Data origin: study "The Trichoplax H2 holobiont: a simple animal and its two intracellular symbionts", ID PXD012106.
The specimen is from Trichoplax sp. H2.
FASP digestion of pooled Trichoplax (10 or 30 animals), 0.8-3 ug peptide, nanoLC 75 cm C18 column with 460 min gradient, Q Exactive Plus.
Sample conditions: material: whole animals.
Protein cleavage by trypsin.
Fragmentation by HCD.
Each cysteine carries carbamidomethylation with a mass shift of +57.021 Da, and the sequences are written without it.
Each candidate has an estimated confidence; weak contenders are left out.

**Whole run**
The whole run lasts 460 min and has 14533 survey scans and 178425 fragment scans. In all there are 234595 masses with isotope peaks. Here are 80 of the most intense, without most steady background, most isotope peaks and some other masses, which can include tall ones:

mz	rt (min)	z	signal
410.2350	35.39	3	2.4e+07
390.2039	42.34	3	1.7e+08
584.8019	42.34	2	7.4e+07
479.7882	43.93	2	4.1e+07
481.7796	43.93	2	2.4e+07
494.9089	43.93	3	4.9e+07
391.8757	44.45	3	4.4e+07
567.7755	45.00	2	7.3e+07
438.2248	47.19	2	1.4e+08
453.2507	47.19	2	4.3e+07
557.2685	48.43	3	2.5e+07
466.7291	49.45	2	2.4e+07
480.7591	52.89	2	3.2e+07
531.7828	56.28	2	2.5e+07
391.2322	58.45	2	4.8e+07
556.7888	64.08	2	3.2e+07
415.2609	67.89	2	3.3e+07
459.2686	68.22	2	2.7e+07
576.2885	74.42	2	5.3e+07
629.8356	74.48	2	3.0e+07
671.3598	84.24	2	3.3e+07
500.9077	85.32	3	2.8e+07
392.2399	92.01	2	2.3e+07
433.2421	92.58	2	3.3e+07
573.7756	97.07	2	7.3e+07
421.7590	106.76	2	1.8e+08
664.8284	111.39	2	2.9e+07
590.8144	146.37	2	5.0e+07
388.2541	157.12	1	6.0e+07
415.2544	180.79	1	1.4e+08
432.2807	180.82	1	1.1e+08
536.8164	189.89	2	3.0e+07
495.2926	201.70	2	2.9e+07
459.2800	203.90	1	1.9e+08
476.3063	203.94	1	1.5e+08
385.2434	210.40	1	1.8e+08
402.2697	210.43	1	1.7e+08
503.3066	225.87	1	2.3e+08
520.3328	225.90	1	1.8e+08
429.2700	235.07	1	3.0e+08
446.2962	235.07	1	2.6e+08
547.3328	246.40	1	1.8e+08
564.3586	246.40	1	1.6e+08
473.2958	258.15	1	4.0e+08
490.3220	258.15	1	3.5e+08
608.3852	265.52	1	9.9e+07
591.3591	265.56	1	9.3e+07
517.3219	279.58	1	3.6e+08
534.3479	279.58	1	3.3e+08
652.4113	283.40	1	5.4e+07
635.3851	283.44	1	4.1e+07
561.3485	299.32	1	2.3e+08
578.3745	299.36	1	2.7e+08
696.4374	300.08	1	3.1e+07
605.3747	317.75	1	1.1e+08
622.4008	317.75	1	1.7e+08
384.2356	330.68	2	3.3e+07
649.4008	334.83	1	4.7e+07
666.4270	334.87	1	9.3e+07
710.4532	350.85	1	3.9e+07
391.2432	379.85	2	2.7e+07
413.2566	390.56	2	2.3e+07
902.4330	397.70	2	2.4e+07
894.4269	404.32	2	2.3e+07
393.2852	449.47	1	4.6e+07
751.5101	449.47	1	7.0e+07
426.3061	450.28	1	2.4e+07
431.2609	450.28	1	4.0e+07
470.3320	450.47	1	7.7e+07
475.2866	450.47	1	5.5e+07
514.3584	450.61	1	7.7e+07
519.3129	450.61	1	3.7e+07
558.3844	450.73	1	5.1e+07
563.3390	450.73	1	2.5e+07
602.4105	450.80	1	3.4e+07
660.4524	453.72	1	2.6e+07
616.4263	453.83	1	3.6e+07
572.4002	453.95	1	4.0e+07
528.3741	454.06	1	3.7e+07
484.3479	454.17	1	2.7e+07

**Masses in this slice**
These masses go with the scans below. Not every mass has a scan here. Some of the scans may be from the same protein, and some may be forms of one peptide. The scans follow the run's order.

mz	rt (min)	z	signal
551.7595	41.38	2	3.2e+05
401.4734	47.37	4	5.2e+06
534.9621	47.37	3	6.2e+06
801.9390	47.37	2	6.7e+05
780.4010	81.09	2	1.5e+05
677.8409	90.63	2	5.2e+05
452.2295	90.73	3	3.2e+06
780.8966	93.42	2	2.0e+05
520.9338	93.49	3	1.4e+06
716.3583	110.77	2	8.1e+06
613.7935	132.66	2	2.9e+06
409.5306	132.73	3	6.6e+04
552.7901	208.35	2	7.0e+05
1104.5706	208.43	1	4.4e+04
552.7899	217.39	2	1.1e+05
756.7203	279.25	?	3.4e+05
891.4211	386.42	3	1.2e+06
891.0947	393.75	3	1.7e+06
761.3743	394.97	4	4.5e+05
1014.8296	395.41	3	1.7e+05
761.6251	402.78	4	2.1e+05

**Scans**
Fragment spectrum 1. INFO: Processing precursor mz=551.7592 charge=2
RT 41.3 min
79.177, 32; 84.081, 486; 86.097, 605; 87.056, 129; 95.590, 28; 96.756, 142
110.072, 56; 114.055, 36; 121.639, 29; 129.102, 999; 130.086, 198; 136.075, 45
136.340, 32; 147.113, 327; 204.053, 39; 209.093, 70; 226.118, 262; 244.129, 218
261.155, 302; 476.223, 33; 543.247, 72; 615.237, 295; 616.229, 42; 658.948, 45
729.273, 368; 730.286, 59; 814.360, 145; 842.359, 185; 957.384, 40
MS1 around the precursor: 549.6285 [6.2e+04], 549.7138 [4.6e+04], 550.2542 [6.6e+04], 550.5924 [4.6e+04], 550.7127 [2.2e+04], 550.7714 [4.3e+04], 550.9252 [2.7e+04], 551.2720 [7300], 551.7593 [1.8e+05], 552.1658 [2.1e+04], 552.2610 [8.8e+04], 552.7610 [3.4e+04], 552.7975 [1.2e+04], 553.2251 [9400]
Proposed sequence: (+42.01)-ADRDDNINK (prob. 0.99)
Assigned peaks:
imm K-17: 84.08
imm L/I: 86.10
imm N: 87.06
b1: 114.06
y1-18: 129.10
y1-17: 130.09
y1: 147.11
y2-17: 244.13
y2: 261.16
parent-17(2+): 543.25
b5: 615.24
b6: 729.27
b7: 842.36

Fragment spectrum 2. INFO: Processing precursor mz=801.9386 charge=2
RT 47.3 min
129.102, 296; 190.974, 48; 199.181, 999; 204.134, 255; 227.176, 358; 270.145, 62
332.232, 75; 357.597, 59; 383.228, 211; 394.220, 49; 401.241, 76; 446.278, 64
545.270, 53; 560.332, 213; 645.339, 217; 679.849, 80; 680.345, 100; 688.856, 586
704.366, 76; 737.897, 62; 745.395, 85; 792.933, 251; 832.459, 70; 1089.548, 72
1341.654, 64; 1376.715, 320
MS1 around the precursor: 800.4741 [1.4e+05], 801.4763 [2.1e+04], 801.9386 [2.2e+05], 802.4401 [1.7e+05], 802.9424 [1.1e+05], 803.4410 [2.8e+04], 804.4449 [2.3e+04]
Proposed sequence: IISSLEQKEENKGK (prob. 0.99)
Assigned peaks:
y1-18: 129.10
a2: 199.18
y2: 204.13
b2: 227.18
y3: 332.23
b4-18: 383.23
b4: 401.24
y4: 446.28
y9(2+): 545.27
y11(2+): 645.34
y12-18(2+): 679.85
y12-17(2+): 680.35
y12(2+): 688.86
y6: 704.37
y13(2+): 745.40
parent-18(2+): 792.93
y7: 832.46
y9: 1089.55
y12: 1376.72

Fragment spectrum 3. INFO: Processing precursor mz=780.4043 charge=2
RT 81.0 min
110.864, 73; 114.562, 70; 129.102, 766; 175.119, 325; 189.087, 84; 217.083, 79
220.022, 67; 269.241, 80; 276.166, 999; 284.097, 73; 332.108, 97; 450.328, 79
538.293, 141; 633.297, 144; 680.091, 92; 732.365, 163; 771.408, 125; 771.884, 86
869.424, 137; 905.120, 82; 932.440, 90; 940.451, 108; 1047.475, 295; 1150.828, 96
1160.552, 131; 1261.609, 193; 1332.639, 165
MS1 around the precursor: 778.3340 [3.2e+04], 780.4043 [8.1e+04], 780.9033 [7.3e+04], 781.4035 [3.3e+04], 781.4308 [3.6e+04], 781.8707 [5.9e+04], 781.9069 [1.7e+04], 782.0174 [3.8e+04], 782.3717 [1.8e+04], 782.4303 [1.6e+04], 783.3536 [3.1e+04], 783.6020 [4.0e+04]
Proposed sequence: KVATLDNGLNTEER (prob. 0.90)
Assigned peaks:
y1: 175.12
parent-18(2+): 771.41
parent-17(2+): 771.88
y8: 932.44
y9: 1047.48
y10: 1160.55
y11: 1261.61
y12: 1332.64

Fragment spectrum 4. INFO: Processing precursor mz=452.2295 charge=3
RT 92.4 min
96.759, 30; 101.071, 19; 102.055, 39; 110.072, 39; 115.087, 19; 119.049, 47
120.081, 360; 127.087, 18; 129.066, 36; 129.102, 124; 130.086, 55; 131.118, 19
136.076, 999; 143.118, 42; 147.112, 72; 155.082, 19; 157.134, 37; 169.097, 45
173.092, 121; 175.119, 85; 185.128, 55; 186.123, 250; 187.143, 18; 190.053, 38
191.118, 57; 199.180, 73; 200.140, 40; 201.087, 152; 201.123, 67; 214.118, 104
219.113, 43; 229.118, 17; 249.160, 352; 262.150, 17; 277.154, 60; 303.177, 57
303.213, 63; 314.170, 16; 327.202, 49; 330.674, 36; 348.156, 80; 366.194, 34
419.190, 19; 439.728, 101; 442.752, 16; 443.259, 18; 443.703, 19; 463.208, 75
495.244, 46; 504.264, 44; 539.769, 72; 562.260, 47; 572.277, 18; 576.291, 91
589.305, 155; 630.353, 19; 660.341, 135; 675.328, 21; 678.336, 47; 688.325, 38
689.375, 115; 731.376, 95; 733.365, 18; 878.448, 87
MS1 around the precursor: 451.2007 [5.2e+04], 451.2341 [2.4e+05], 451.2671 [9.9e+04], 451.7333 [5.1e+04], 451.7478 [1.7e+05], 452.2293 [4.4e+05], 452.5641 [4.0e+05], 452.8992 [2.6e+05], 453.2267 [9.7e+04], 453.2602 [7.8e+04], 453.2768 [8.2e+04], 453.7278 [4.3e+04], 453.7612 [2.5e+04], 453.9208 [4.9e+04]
Proposed sequence: YLAEFAAGNDRK (prob. 0.99)
Assigned peaks:
AG-28 internal: 101.07
imm E: 102.06
imm F: 120.08
AG internal: 129.07
y1-18: 129.10
y1-17: 130.09
imm Y: 136.08
y1: 147.11
LA-28 internal: 157.13
AE-28 internal: 173.09
LA internal: 185.13
FA-28 internal: 191.12
AE internal: 201.09
FA internal: 219.11
a2: 249.16
b2: 277.15
y2: 303.21
LAE internal: 314.17
y6(2+): 330.67
AEF internal: 348.16
y7(2+): 366.19
AEFA internal: 419.19
y8(2+): 439.73
y9-18(2+): 495.24
y10(2+): 539.77
y5-17: 572.28
y5: 589.31
y6: 660.34
y7: 731.38
y8: 878.45

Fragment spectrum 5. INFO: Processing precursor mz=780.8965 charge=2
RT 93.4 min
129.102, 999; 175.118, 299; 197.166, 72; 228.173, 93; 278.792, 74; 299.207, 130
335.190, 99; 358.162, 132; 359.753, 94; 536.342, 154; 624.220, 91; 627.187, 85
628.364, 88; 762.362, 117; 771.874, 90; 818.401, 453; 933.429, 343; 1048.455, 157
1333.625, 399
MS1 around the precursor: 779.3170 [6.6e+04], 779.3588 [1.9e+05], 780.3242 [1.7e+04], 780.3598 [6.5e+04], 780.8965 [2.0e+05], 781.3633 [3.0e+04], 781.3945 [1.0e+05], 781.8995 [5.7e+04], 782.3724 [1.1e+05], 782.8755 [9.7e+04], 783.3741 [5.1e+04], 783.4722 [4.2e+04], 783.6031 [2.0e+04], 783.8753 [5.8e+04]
Against scan 3, this peptide measures about 0.98 Da heavier. Recurring here: that scan's y1. Moved by the same mass: scan 3's y8 to 933.43, y9 to 1048.46, y12 to 1333.63.
Proposed sequence: KVATLDN(+0.98)GLNTEER (prob. 0.85)
Assigned peaks:
y1: 175.12
b2: 228.17
b3: 299.21
b6: 628.36
y7: 818.40
y8: 933.43
y9: 1048.46
y12: 1333.63

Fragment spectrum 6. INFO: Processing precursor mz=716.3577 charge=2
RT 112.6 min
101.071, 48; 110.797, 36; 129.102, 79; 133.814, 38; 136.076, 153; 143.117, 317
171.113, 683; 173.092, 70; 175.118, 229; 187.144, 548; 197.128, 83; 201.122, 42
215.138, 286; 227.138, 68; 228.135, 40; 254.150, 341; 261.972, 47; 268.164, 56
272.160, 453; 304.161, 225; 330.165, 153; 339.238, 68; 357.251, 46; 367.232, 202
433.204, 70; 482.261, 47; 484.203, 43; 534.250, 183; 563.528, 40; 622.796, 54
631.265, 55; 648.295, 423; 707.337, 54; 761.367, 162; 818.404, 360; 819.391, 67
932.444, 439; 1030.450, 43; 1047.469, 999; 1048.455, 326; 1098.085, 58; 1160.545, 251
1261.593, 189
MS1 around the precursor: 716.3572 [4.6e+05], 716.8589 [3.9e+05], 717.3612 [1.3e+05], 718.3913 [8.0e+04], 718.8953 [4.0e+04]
Relative to scan 3, this peptide measures about 128.09 Da lighter. Shared peaks include scan 3's y1, y8, y9, y10 and y11.
Proposed sequence: VATLDNGLNTEER (prob. 0.99)
Assigned peaks:
a2: 143.12
b2: 171.11
AT internal: 173.09
y1: 175.12
TL-28 internal: 187.14
TL-18 internal: 197.13
TL internal: 215.14
LN internal: 228.14
b3-18: 254.15
b3: 272.16
y2: 304.16
TLD internal: 330.17
b4-18: 367.23
y3: 433.20
b5-18: 482.26
y4: 534.25
y11-17(2+): 622.80
y5-17: 631.27
y5: 648.30
y7: 818.40
y8: 932.44
y9-17: 1030.45
y9: 1047.47
y10: 1160.55
y11: 1261.59

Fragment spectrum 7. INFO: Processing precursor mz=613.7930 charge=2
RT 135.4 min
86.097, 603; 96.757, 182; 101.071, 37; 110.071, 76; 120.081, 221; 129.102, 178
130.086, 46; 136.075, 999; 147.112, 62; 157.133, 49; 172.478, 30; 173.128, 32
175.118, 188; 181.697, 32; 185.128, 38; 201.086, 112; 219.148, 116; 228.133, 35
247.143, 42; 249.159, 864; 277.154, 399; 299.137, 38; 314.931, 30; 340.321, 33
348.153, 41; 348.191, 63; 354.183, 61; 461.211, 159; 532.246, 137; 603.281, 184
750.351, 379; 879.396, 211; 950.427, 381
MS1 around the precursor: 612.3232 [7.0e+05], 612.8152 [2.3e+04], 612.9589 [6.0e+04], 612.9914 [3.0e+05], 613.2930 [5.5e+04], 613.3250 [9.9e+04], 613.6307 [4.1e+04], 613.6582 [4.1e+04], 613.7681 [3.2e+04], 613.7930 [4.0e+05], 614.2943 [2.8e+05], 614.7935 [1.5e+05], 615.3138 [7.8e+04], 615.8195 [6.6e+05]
Relative to scan 4, this peptide measures about 128.10 Da lighter. Recurring here: that scan's b2. Shifted by that mass: scan 4's y2 to 175.12 (y1 here), y5 to 461.21 (y4 here), y6 to 532.25 (y5 here), y7 to 603.28 (y6 here), y8 to 750.35 (y7 here).
Proposed sequence: YLAEFAAGNDR (prob. 0.99)
Assigned peaks:
imm L/I: 86.10
imm F: 120.08
imm Y: 136.08
LA-28 internal: 157.13
y1: 175.12
LA internal: 185.13
AE internal: 201.09
a2: 249.16
b2: 277.15
AEF internal: 348.15
b3: 348.19
y4: 461.21
y5: 532.25
y6: 603.28
y7: 750.35
y8: 879.40
y9: 950.43

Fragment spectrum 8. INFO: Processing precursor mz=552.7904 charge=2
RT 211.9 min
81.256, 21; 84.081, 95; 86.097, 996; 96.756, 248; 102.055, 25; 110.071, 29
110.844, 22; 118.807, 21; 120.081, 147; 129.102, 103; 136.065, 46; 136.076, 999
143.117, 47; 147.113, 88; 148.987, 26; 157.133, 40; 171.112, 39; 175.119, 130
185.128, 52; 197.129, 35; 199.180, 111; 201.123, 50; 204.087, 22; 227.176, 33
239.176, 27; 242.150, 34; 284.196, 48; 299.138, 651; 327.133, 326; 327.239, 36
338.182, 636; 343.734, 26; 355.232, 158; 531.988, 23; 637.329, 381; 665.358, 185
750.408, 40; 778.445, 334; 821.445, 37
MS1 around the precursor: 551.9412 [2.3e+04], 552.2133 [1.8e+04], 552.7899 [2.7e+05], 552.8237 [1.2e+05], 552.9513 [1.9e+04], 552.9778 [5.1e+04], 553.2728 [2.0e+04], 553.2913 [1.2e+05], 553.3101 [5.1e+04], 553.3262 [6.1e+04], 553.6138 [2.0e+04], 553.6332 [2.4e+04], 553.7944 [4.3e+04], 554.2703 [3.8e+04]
Proposed sequence: YYLIVDYR (prob. 0.90)
Assigned peaks:
imm L/I: 86.10
imm Y: 136.08
y1: 175.12
LI-28 internal: 199.18
LI internal: 227.18
a2: 299.14
b2: 327.13
y2: 338.18
y5: 665.36
y6: 778.45

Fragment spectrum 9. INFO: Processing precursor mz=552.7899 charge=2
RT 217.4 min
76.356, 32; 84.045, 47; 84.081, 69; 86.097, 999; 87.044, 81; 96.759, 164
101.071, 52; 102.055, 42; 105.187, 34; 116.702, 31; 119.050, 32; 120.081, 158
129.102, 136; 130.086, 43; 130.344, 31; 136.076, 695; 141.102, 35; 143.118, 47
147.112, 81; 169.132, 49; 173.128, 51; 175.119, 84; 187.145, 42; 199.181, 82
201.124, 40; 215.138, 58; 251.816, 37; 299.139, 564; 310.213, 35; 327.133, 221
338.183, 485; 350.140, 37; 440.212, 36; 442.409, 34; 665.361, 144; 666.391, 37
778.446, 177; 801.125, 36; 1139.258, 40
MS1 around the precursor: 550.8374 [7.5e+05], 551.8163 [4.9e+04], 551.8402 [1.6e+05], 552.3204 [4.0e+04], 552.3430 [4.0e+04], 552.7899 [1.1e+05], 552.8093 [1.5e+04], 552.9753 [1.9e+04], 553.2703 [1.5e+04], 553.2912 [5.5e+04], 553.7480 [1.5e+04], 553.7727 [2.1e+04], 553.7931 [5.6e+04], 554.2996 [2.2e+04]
Same precursor as scan 8, but 5 min later. The peaks in common include scan 8's b2, y1, y2, y5 and y6.
Proposed sequence: YYLIVDYR (prob. 0.95)
Assigned peaks:
imm L/I: 86.10
imm Y: 136.08
y1: 175.12
a2: 299.14
b2: 327.13
y2: 338.18
y5: 665.36
y6: 778.45

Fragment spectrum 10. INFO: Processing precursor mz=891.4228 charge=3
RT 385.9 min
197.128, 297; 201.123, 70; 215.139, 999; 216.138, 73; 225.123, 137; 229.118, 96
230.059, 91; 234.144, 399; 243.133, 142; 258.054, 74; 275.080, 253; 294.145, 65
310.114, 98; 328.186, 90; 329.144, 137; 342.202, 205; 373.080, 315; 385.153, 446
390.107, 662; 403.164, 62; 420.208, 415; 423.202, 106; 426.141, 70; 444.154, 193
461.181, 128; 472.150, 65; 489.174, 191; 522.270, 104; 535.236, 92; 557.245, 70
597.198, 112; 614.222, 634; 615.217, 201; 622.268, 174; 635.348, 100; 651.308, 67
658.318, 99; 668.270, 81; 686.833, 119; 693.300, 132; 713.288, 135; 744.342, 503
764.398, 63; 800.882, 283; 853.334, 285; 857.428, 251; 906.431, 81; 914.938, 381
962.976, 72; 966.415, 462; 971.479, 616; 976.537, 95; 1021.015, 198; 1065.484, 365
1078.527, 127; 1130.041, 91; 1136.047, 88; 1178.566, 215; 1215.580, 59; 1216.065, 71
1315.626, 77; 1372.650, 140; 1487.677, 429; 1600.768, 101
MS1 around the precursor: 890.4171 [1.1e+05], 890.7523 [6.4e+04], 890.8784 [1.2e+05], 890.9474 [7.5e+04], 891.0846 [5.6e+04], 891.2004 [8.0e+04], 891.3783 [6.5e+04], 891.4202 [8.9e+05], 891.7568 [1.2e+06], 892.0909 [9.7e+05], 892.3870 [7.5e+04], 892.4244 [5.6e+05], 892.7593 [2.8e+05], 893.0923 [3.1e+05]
Proposed sequence: EICNDVLDLLN(+0.98)GHLVLCASDGESK (prob. 0.99)
Assigned peaks:
LD-28 internal: 201.12
a2: 215.14
b2-18: 225.12
LD internal: 229.12
y2: 234.14
b2: 243.13
CN internal: 275.08
N(+0.98)GH internal: 310.11
DVL internal: 328.19
NDV internal: 329.14
LDL internal: 342.20
b3-18: 385.15
CND internal: 390.11
b3: 403.16
y4: 420.21
CNDV internal: 489.17
y5: 535.24
b5-18: 614.22
y6: 622.27
y12(2+): 658.32
y13(2+): 686.83
y7: 693.30
b6-18: 713.29
y14(2+): 744.34
y15(2+): 800.88
y8: 853.33
y16(2+): 857.43
y17-17(2+): 906.43
y17(2+): 914.94
y18-17(2+): 962.98
y9: 966.42
y18(2+): 971.48
y19(2+): 1021.02
y10: 1065.48
y20(2+): 1078.53
y11: 1178.57
y12: 1315.63
y13: 1372.65
y14: 1487.68
y15: 1600.77

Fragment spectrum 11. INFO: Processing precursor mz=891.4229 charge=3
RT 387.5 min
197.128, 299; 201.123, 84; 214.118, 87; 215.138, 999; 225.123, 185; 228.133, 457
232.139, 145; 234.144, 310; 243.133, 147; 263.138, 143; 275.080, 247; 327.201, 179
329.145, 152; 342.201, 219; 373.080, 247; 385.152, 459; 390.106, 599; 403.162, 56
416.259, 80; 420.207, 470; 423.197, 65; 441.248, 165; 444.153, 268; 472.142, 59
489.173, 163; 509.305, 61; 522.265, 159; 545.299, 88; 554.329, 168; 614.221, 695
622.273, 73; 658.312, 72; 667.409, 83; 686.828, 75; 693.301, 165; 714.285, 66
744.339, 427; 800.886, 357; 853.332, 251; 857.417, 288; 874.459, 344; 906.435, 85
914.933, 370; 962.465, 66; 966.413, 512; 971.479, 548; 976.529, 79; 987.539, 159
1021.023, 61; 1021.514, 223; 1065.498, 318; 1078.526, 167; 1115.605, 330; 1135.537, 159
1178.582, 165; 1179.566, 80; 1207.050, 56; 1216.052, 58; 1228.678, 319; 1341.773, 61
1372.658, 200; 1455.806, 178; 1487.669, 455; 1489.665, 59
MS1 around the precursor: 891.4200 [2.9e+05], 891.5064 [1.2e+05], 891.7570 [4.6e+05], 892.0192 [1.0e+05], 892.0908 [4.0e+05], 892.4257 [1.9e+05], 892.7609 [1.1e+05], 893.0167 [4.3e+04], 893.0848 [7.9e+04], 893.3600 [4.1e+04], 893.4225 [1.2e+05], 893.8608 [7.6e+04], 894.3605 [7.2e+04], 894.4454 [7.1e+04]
The same precursor as scan 10, but 2 min later. The peaks in common include that scan's y14, y14(2+), y15(2+), y16(2+), y17(2+), y18(2+), y19(2+) and y20(2+).
Proposed sequence: EICNDVLDLLN(+0.98)GHLVLCASDGESK (prob. 0.99)
Assigned peaks:
a2: 215.14
b2-18: 225.12
y2: 234.14
b2: 243.13
CN internal: 275.08
NDV internal: 329.15
LDL internal: 342.20
b3-18: 385.15
CND internal: 390.11
b3: 403.16
y4: 420.21
LN(+0.98)GH internal: 423.20
CNDV internal: 489.17
b5-18: 614.22
y6: 622.27
y12(2+): 658.31
y13(2+): 686.83
y7: 693.30
b6-17: 714.29
y14(2+): 744.34
y15(2+): 800.89
y8: 853.33
y16(2+): 857.42
y17-17(2+): 906.44
y17(2+): 914.93
y18-18(2+): 962.47
y9: 966.41
y18(2+): 971.48
y19(2+): 1021.02
y10: 1065.50
y20(2+): 1078.53
y21(2+): 1135.54
y11: 1178.58
y22-17(2+): 1207.05
y13: 1372.66
y14: 1487.67

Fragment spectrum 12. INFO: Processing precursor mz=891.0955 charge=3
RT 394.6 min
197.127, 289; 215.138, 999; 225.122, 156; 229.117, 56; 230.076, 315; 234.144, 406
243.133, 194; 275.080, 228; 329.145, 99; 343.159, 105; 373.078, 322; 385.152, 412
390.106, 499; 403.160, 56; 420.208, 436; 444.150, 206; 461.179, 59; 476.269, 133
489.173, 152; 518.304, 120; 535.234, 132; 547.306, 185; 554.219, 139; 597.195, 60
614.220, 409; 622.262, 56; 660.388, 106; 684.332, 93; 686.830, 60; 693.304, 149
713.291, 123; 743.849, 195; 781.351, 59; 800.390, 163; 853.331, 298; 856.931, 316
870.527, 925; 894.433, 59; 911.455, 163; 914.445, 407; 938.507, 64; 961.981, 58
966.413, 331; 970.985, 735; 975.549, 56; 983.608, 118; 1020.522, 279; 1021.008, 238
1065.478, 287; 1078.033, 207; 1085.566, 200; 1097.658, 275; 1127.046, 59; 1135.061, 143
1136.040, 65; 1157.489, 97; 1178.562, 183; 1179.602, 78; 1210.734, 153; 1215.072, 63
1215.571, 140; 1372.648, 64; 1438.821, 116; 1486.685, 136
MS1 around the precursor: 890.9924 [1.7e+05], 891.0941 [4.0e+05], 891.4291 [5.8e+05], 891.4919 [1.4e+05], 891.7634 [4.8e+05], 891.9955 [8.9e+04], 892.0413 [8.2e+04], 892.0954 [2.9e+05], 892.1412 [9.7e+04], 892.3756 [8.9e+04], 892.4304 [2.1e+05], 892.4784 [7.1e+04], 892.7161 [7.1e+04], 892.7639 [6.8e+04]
Relative to scan 10, the neutral mass is about 0.98 Da lighter. Recurring here: that scan's y6, y7, y8, y9, y10, y11, y13 and y13(2+). Moved by the same mass, divided by the ion's charge: that scan's y14 to 1486.69, y14(2+) to 743.85, y15(2+) to 800.39, y16(2+) to 856.93, y17(2+) to 914.45.
Proposed sequence: EICNDVLDLLNGHLVLCASDGESK (prob. 0.99)
Assigned peaks:
a2: 215.14
b2-18: 225.12
LD internal: 229.12
y2: 234.14
b2: 243.13
CN internal: 275.08
NDV internal: 329.15
b3-18: 385.15
CND internal: 390.11
b3: 403.16
y4: 420.21
CNDV internal: 489.17
y5: 535.23
b5-18: 614.22
y6: 622.26
y13(2+): 686.83
y7: 693.30
b6-18: 713.29
y14(2+): 743.85
y15(2+): 800.39
y8: 853.33
y16(2+): 856.93
y17(2+): 914.45
y18-18(2+): 961.98
y9: 966.41
y18(2+): 970.99
y19(2+): 1020.52
y10: 1065.48
y20(2+): 1078.03
y21(2+): 1135.06
y11: 1178.56
y22(2+): 1215.07
y22(2+)+i: 1215.57
y13: 1372.65
y14: 1486.69
Probably mixed in: DGGLGGNLNIPLLADITK/2 at m/z 890.99, with b3 230.08, b4 343.16, y4 476.27, y5 547.31, y6 660.39, b8 684.33, y8 870.53, b10 911.46, y9 983.61, y10 1097.66, y11 1210.73, y14 1438.82

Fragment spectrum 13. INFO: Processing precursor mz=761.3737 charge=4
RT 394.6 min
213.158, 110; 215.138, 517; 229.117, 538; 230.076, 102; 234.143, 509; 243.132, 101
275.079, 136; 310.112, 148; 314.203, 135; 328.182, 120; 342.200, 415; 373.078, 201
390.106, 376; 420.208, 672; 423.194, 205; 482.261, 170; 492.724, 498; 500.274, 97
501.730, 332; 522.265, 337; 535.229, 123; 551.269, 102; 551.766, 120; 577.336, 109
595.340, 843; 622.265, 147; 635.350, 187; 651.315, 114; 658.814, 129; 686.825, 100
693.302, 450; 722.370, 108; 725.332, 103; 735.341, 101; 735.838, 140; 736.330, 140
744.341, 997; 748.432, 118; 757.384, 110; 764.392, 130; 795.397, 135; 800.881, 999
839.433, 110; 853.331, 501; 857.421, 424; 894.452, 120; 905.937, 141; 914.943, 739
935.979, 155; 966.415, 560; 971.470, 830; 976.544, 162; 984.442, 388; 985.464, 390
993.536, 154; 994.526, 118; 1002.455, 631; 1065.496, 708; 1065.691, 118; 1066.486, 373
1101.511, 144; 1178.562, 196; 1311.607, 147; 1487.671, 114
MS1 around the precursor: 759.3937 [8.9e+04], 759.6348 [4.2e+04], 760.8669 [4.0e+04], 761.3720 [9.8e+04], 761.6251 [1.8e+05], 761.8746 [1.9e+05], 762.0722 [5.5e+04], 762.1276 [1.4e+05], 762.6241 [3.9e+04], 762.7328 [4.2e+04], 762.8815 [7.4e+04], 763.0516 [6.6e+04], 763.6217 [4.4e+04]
Compared with scan 11, the neutral mass is about 370.22 Da heavier. The peaks in common include scan 11's y11, y13(2+), y14, y14(2+), y15(2+), y16(2+), y17(2+) and y18(2+).
Proposed sequence: ELKEICNDVLDLLN(+0.98)GHLVLCASDGESK (prob. 0.98)
Assigned peaks:
VL internal: 213.16
a2: 215.14
LD internal: 229.12
ND internal: 230.08
y2: 234.14
b2: 243.13
CN internal: 275.08
N(+0.98)GH internal: 310.11
DVL internal: 328.18
LDL internal: 342.20
CND internal: 390.11
y4: 420.21
LN(+0.98)GH internal: 423.19
b4-18: 482.26
b8-18(2+): 492.72
b4: 500.27
b8(2+): 501.73
y5: 535.23
b9(2+): 551.27
b9(2+)+i: 551.77
b5-18: 595.34
y6: 622.27
y13(2+): 686.83
y7: 693.30
y14-18(2+): 735.34
y14-17(2+): 735.84
y14(2+): 744.34
y15(2+): 800.88
y8: 853.33
y16(2+): 857.42
y17-18(2+): 905.94
y17(2+): 914.94
y9: 966.42
y18(2+): 971.47
b8-18: 984.44
b8: 1002.46
y10: 1065.50
b9: 1101.51
y11: 1178.56
b11-18: 1311.61
y14: 1487.67

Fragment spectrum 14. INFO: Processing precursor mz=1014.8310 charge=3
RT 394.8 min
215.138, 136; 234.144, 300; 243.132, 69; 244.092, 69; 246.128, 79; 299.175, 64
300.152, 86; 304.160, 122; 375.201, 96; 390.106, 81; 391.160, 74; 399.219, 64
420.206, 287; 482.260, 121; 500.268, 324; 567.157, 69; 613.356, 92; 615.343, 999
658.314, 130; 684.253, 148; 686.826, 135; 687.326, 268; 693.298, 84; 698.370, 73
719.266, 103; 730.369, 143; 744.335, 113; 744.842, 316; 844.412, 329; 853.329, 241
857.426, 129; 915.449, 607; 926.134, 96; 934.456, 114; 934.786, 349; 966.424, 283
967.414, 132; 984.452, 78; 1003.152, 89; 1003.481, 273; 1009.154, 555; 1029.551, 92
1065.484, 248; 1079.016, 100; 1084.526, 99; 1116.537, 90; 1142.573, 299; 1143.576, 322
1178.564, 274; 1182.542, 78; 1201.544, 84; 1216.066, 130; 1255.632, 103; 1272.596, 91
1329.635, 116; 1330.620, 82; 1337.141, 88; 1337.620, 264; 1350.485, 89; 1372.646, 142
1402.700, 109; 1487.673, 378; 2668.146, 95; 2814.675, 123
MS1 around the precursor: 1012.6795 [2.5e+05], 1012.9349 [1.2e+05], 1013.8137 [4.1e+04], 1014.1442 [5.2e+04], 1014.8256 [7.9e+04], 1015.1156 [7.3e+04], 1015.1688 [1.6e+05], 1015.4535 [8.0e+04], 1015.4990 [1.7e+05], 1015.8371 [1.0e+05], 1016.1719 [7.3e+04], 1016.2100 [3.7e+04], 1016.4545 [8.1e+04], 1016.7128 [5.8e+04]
Same neutral mass as scan 13, at another charge and at about the same time. Shared peaks include scan 13's y8, y9, y10, y11, y13(2+), y14, y14(2+) and y16(2+).
Proposed sequence: ELKEICNDVLDLLN(+0.98)GHLVLCASDGESK (prob. 0.90)
Assigned peaks:
a2: 215.14
y2: 234.14
b2: 243.13
CND internal: 390.11
LLN(+0.98)G internal: 399.22
y4: 420.21
b4-18: 482.26
b4: 500.27
b5: 613.36
y12(2+): 658.31
y13(2+): 686.83
y7: 693.30
y14(2+): 744.34
y8: 853.33
y16(2+): 857.43
y9: 966.42
parent-17(3+): 1009.15
y10: 1065.48
y11: 1178.56
b11: 1329.64
y13: 1372.65
y14: 1487.67

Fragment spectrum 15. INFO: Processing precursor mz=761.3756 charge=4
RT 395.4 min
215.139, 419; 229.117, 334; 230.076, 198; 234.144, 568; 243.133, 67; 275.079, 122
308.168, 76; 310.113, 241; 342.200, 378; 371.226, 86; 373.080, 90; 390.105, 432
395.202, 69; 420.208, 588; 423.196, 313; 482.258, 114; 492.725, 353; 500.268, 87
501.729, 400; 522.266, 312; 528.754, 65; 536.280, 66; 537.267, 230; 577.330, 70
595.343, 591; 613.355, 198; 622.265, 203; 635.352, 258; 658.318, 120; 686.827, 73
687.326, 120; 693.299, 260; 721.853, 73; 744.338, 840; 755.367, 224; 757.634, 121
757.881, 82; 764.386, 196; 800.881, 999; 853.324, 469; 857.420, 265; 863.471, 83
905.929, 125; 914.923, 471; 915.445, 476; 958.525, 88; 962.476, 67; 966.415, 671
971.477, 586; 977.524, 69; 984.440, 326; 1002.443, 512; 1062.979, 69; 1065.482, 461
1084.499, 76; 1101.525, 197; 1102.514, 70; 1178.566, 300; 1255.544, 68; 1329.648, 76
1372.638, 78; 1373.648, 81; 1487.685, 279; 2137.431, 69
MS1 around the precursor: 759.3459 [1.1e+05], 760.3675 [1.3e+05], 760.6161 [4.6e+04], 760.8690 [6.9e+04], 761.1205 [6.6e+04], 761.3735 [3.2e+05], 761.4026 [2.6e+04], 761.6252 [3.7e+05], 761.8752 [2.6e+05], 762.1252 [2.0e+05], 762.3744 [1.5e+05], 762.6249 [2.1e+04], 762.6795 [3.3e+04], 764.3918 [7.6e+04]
Same neutral mass as scan 14, at another charge. Recurring here: that scan's y10, y11, y12(2+), y13, y13(2+), y14, y14(2+) and y16(2+).
Proposed sequence: ELKEICNDVLDLLN(+0.98)GHLVLCASDGESK (prob. 0.98)
Assigned peaks:
a2: 215.14
LD internal: 229.12
ND internal: 230.08
y2: 234.14
b2: 243.13
CN internal: 275.08
GHL internal: 308.17
N(+0.98)GH internal: 310.11
LDL internal: 342.20
b3: 371.23
CND internal: 390.11
y4: 420.21
LN(+0.98)GH internal: 423.20
b4-18: 482.26
b8-18(2+): 492.73
b4: 500.27
b8(2+): 501.73
b5-18: 595.34
b5: 613.36
y6: 622.27
y12(2+): 658.32
y13(2+): 686.83
y13(2+)+i: 687.33
y7: 693.30
b12(2+): 721.85
y14(2+): 744.34
b6-18: 755.37
y15(2+): 800.88
y8: 853.32
y16(2+): 857.42
y17-18(2+): 905.93
y17(2+): 914.92
y18-18(2+): 962.48
y9: 966.42
y18(2+): 971.48
b8-18: 984.44
b8: 1002.44
y10: 1065.48
b9-17: 1084.50
b9: 1101.53
y11: 1178.57
b11: 1329.65
y13: 1372.64
y13+i: 1373.65
y14: 1487.69

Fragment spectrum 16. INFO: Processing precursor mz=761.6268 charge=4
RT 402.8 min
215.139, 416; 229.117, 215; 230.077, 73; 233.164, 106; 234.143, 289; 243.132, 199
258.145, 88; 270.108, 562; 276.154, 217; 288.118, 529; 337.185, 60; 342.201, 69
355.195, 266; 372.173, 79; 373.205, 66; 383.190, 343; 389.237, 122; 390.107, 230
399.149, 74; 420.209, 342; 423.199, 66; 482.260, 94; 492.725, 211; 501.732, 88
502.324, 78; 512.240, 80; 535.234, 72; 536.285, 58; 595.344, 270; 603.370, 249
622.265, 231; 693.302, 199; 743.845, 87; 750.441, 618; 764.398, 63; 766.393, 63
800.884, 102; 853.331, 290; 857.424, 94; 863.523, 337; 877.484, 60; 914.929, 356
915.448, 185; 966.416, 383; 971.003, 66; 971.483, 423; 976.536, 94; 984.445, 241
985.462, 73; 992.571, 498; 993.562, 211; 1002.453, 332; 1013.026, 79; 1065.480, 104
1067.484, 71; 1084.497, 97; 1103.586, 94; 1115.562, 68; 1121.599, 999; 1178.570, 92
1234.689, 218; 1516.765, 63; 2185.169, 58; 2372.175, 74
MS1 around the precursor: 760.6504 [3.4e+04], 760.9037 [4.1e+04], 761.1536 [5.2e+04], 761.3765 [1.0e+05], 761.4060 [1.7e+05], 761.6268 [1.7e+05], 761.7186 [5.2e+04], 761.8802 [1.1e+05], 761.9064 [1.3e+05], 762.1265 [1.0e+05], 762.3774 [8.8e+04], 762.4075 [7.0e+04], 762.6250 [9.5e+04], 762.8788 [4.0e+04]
Proposed sequence: ELKEICNDVLDLLN(+0.98)GHLVLCASDGESK isolated at M+1 (prob. 0.90)
Assigned peaks:
a2: 215.14
y2: 234.14
b2: 243.13
LDL internal: 342.20
CND internal: 390.11
y4: 420.21
LN(+0.98)GH internal: 423.20
b4-18: 482.26
b8-18(2+): 492.73
b8(2+): 501.73
y5: 535.23
b5-18: 595.34
y6: 622.27
y7: 693.30
y15(2+): 800.88
y8: 853.33
y16(2+): 857.42
y17(2+): 914.93
y9: 966.42
y18(2+): 971.48
b8-18: 984.45
b8: 1002.45
y10: 1065.48
b9-17: 1084.50
y11: 1178.57

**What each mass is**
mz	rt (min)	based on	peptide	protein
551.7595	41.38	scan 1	(+42.01)-ADRDDNINK	14-3-3 protein epsilon (B3S6H3)
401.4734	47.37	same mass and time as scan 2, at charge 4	IISSLEQKEENKGK	14-3-3 protein epsilon (B3S6H3)
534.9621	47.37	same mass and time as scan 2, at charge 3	IISSLEQKEENKGK	14-3-3 protein epsilon (B3S6H3)
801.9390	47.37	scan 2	IISSLEQKEENKGK	14-3-3 protein epsilon (B3S6H3)
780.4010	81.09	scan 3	KVATLDNGLNTEER	14-3-3 protein epsilon (B3S6H3)
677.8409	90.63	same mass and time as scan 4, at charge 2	YLAEFAAGNDRK	14-3-3 protein epsilon (B3S6H3)
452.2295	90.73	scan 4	YLAEFAAGNDRK	14-3-3 protein epsilon (B3S6H3)
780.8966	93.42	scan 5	KVATLDN(+0.98)GLNTEER	14-3-3 protein epsilon (B3S6H3)
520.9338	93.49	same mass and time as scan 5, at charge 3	KVATLDN(+0.98)GLNTEER	14-3-3 protein epsilon (B3S6H3)
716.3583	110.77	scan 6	VATLDNGLNTEER	14-3-3 protein epsilon (B3S6H3)
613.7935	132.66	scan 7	YLAEFAAGNDR	14-3-3 protein epsilon (B3S6H3)
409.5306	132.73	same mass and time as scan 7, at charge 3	YLAEFAAGNDR	14-3-3 protein epsilon (B3S6H3)
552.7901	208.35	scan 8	YYLIVDYR	14-3-3 protein epsilon (B3S6H3)
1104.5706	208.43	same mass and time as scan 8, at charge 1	YYLIVDYR	14-3-3 protein epsilon (B3S6H3)
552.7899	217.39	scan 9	YYLIVDYR	14-3-3 protein epsilon (B3S6H3)
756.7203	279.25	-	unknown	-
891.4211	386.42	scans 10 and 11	EICNDVLDLLN(+0.98)GHLVLCASDGESK	14-3-3 protein epsilon (B3S6H3)
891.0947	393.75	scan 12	EICNDVLDLLNGHLVLCASDGESK	14-3-3 protein epsilon (B3S6H3)
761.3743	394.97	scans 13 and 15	ELKEICNDVLDLLN(+0.98)GHLVLCASDGESK	14-3-3 protein epsilon (B3S6H3)
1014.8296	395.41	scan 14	ELKEICNDVLDLLN(+0.98)GHLVLCASDGESK	14-3-3 protein epsilon (B3S6H3)
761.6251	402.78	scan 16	ELKEICNDVLDLLN(+0.98)GHLVLCASDGESK isolated at M+1	14-3-3 protein epsilon (B3S6H3)

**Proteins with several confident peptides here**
- Scans 1, 2, 3, 4, 5, 6, 7, 8, 9, 10, 11, 12, 13, 14, 15 and 16: 9 peptides of 14-3-3 protein epsilon (TRIADDRAFT_63383, B3S6H3, Trichoplax adhaerens). These scans cover residues 2-10, 29-42, 62-75, 79-86, 92-118 and 131-142 of its 256 residues.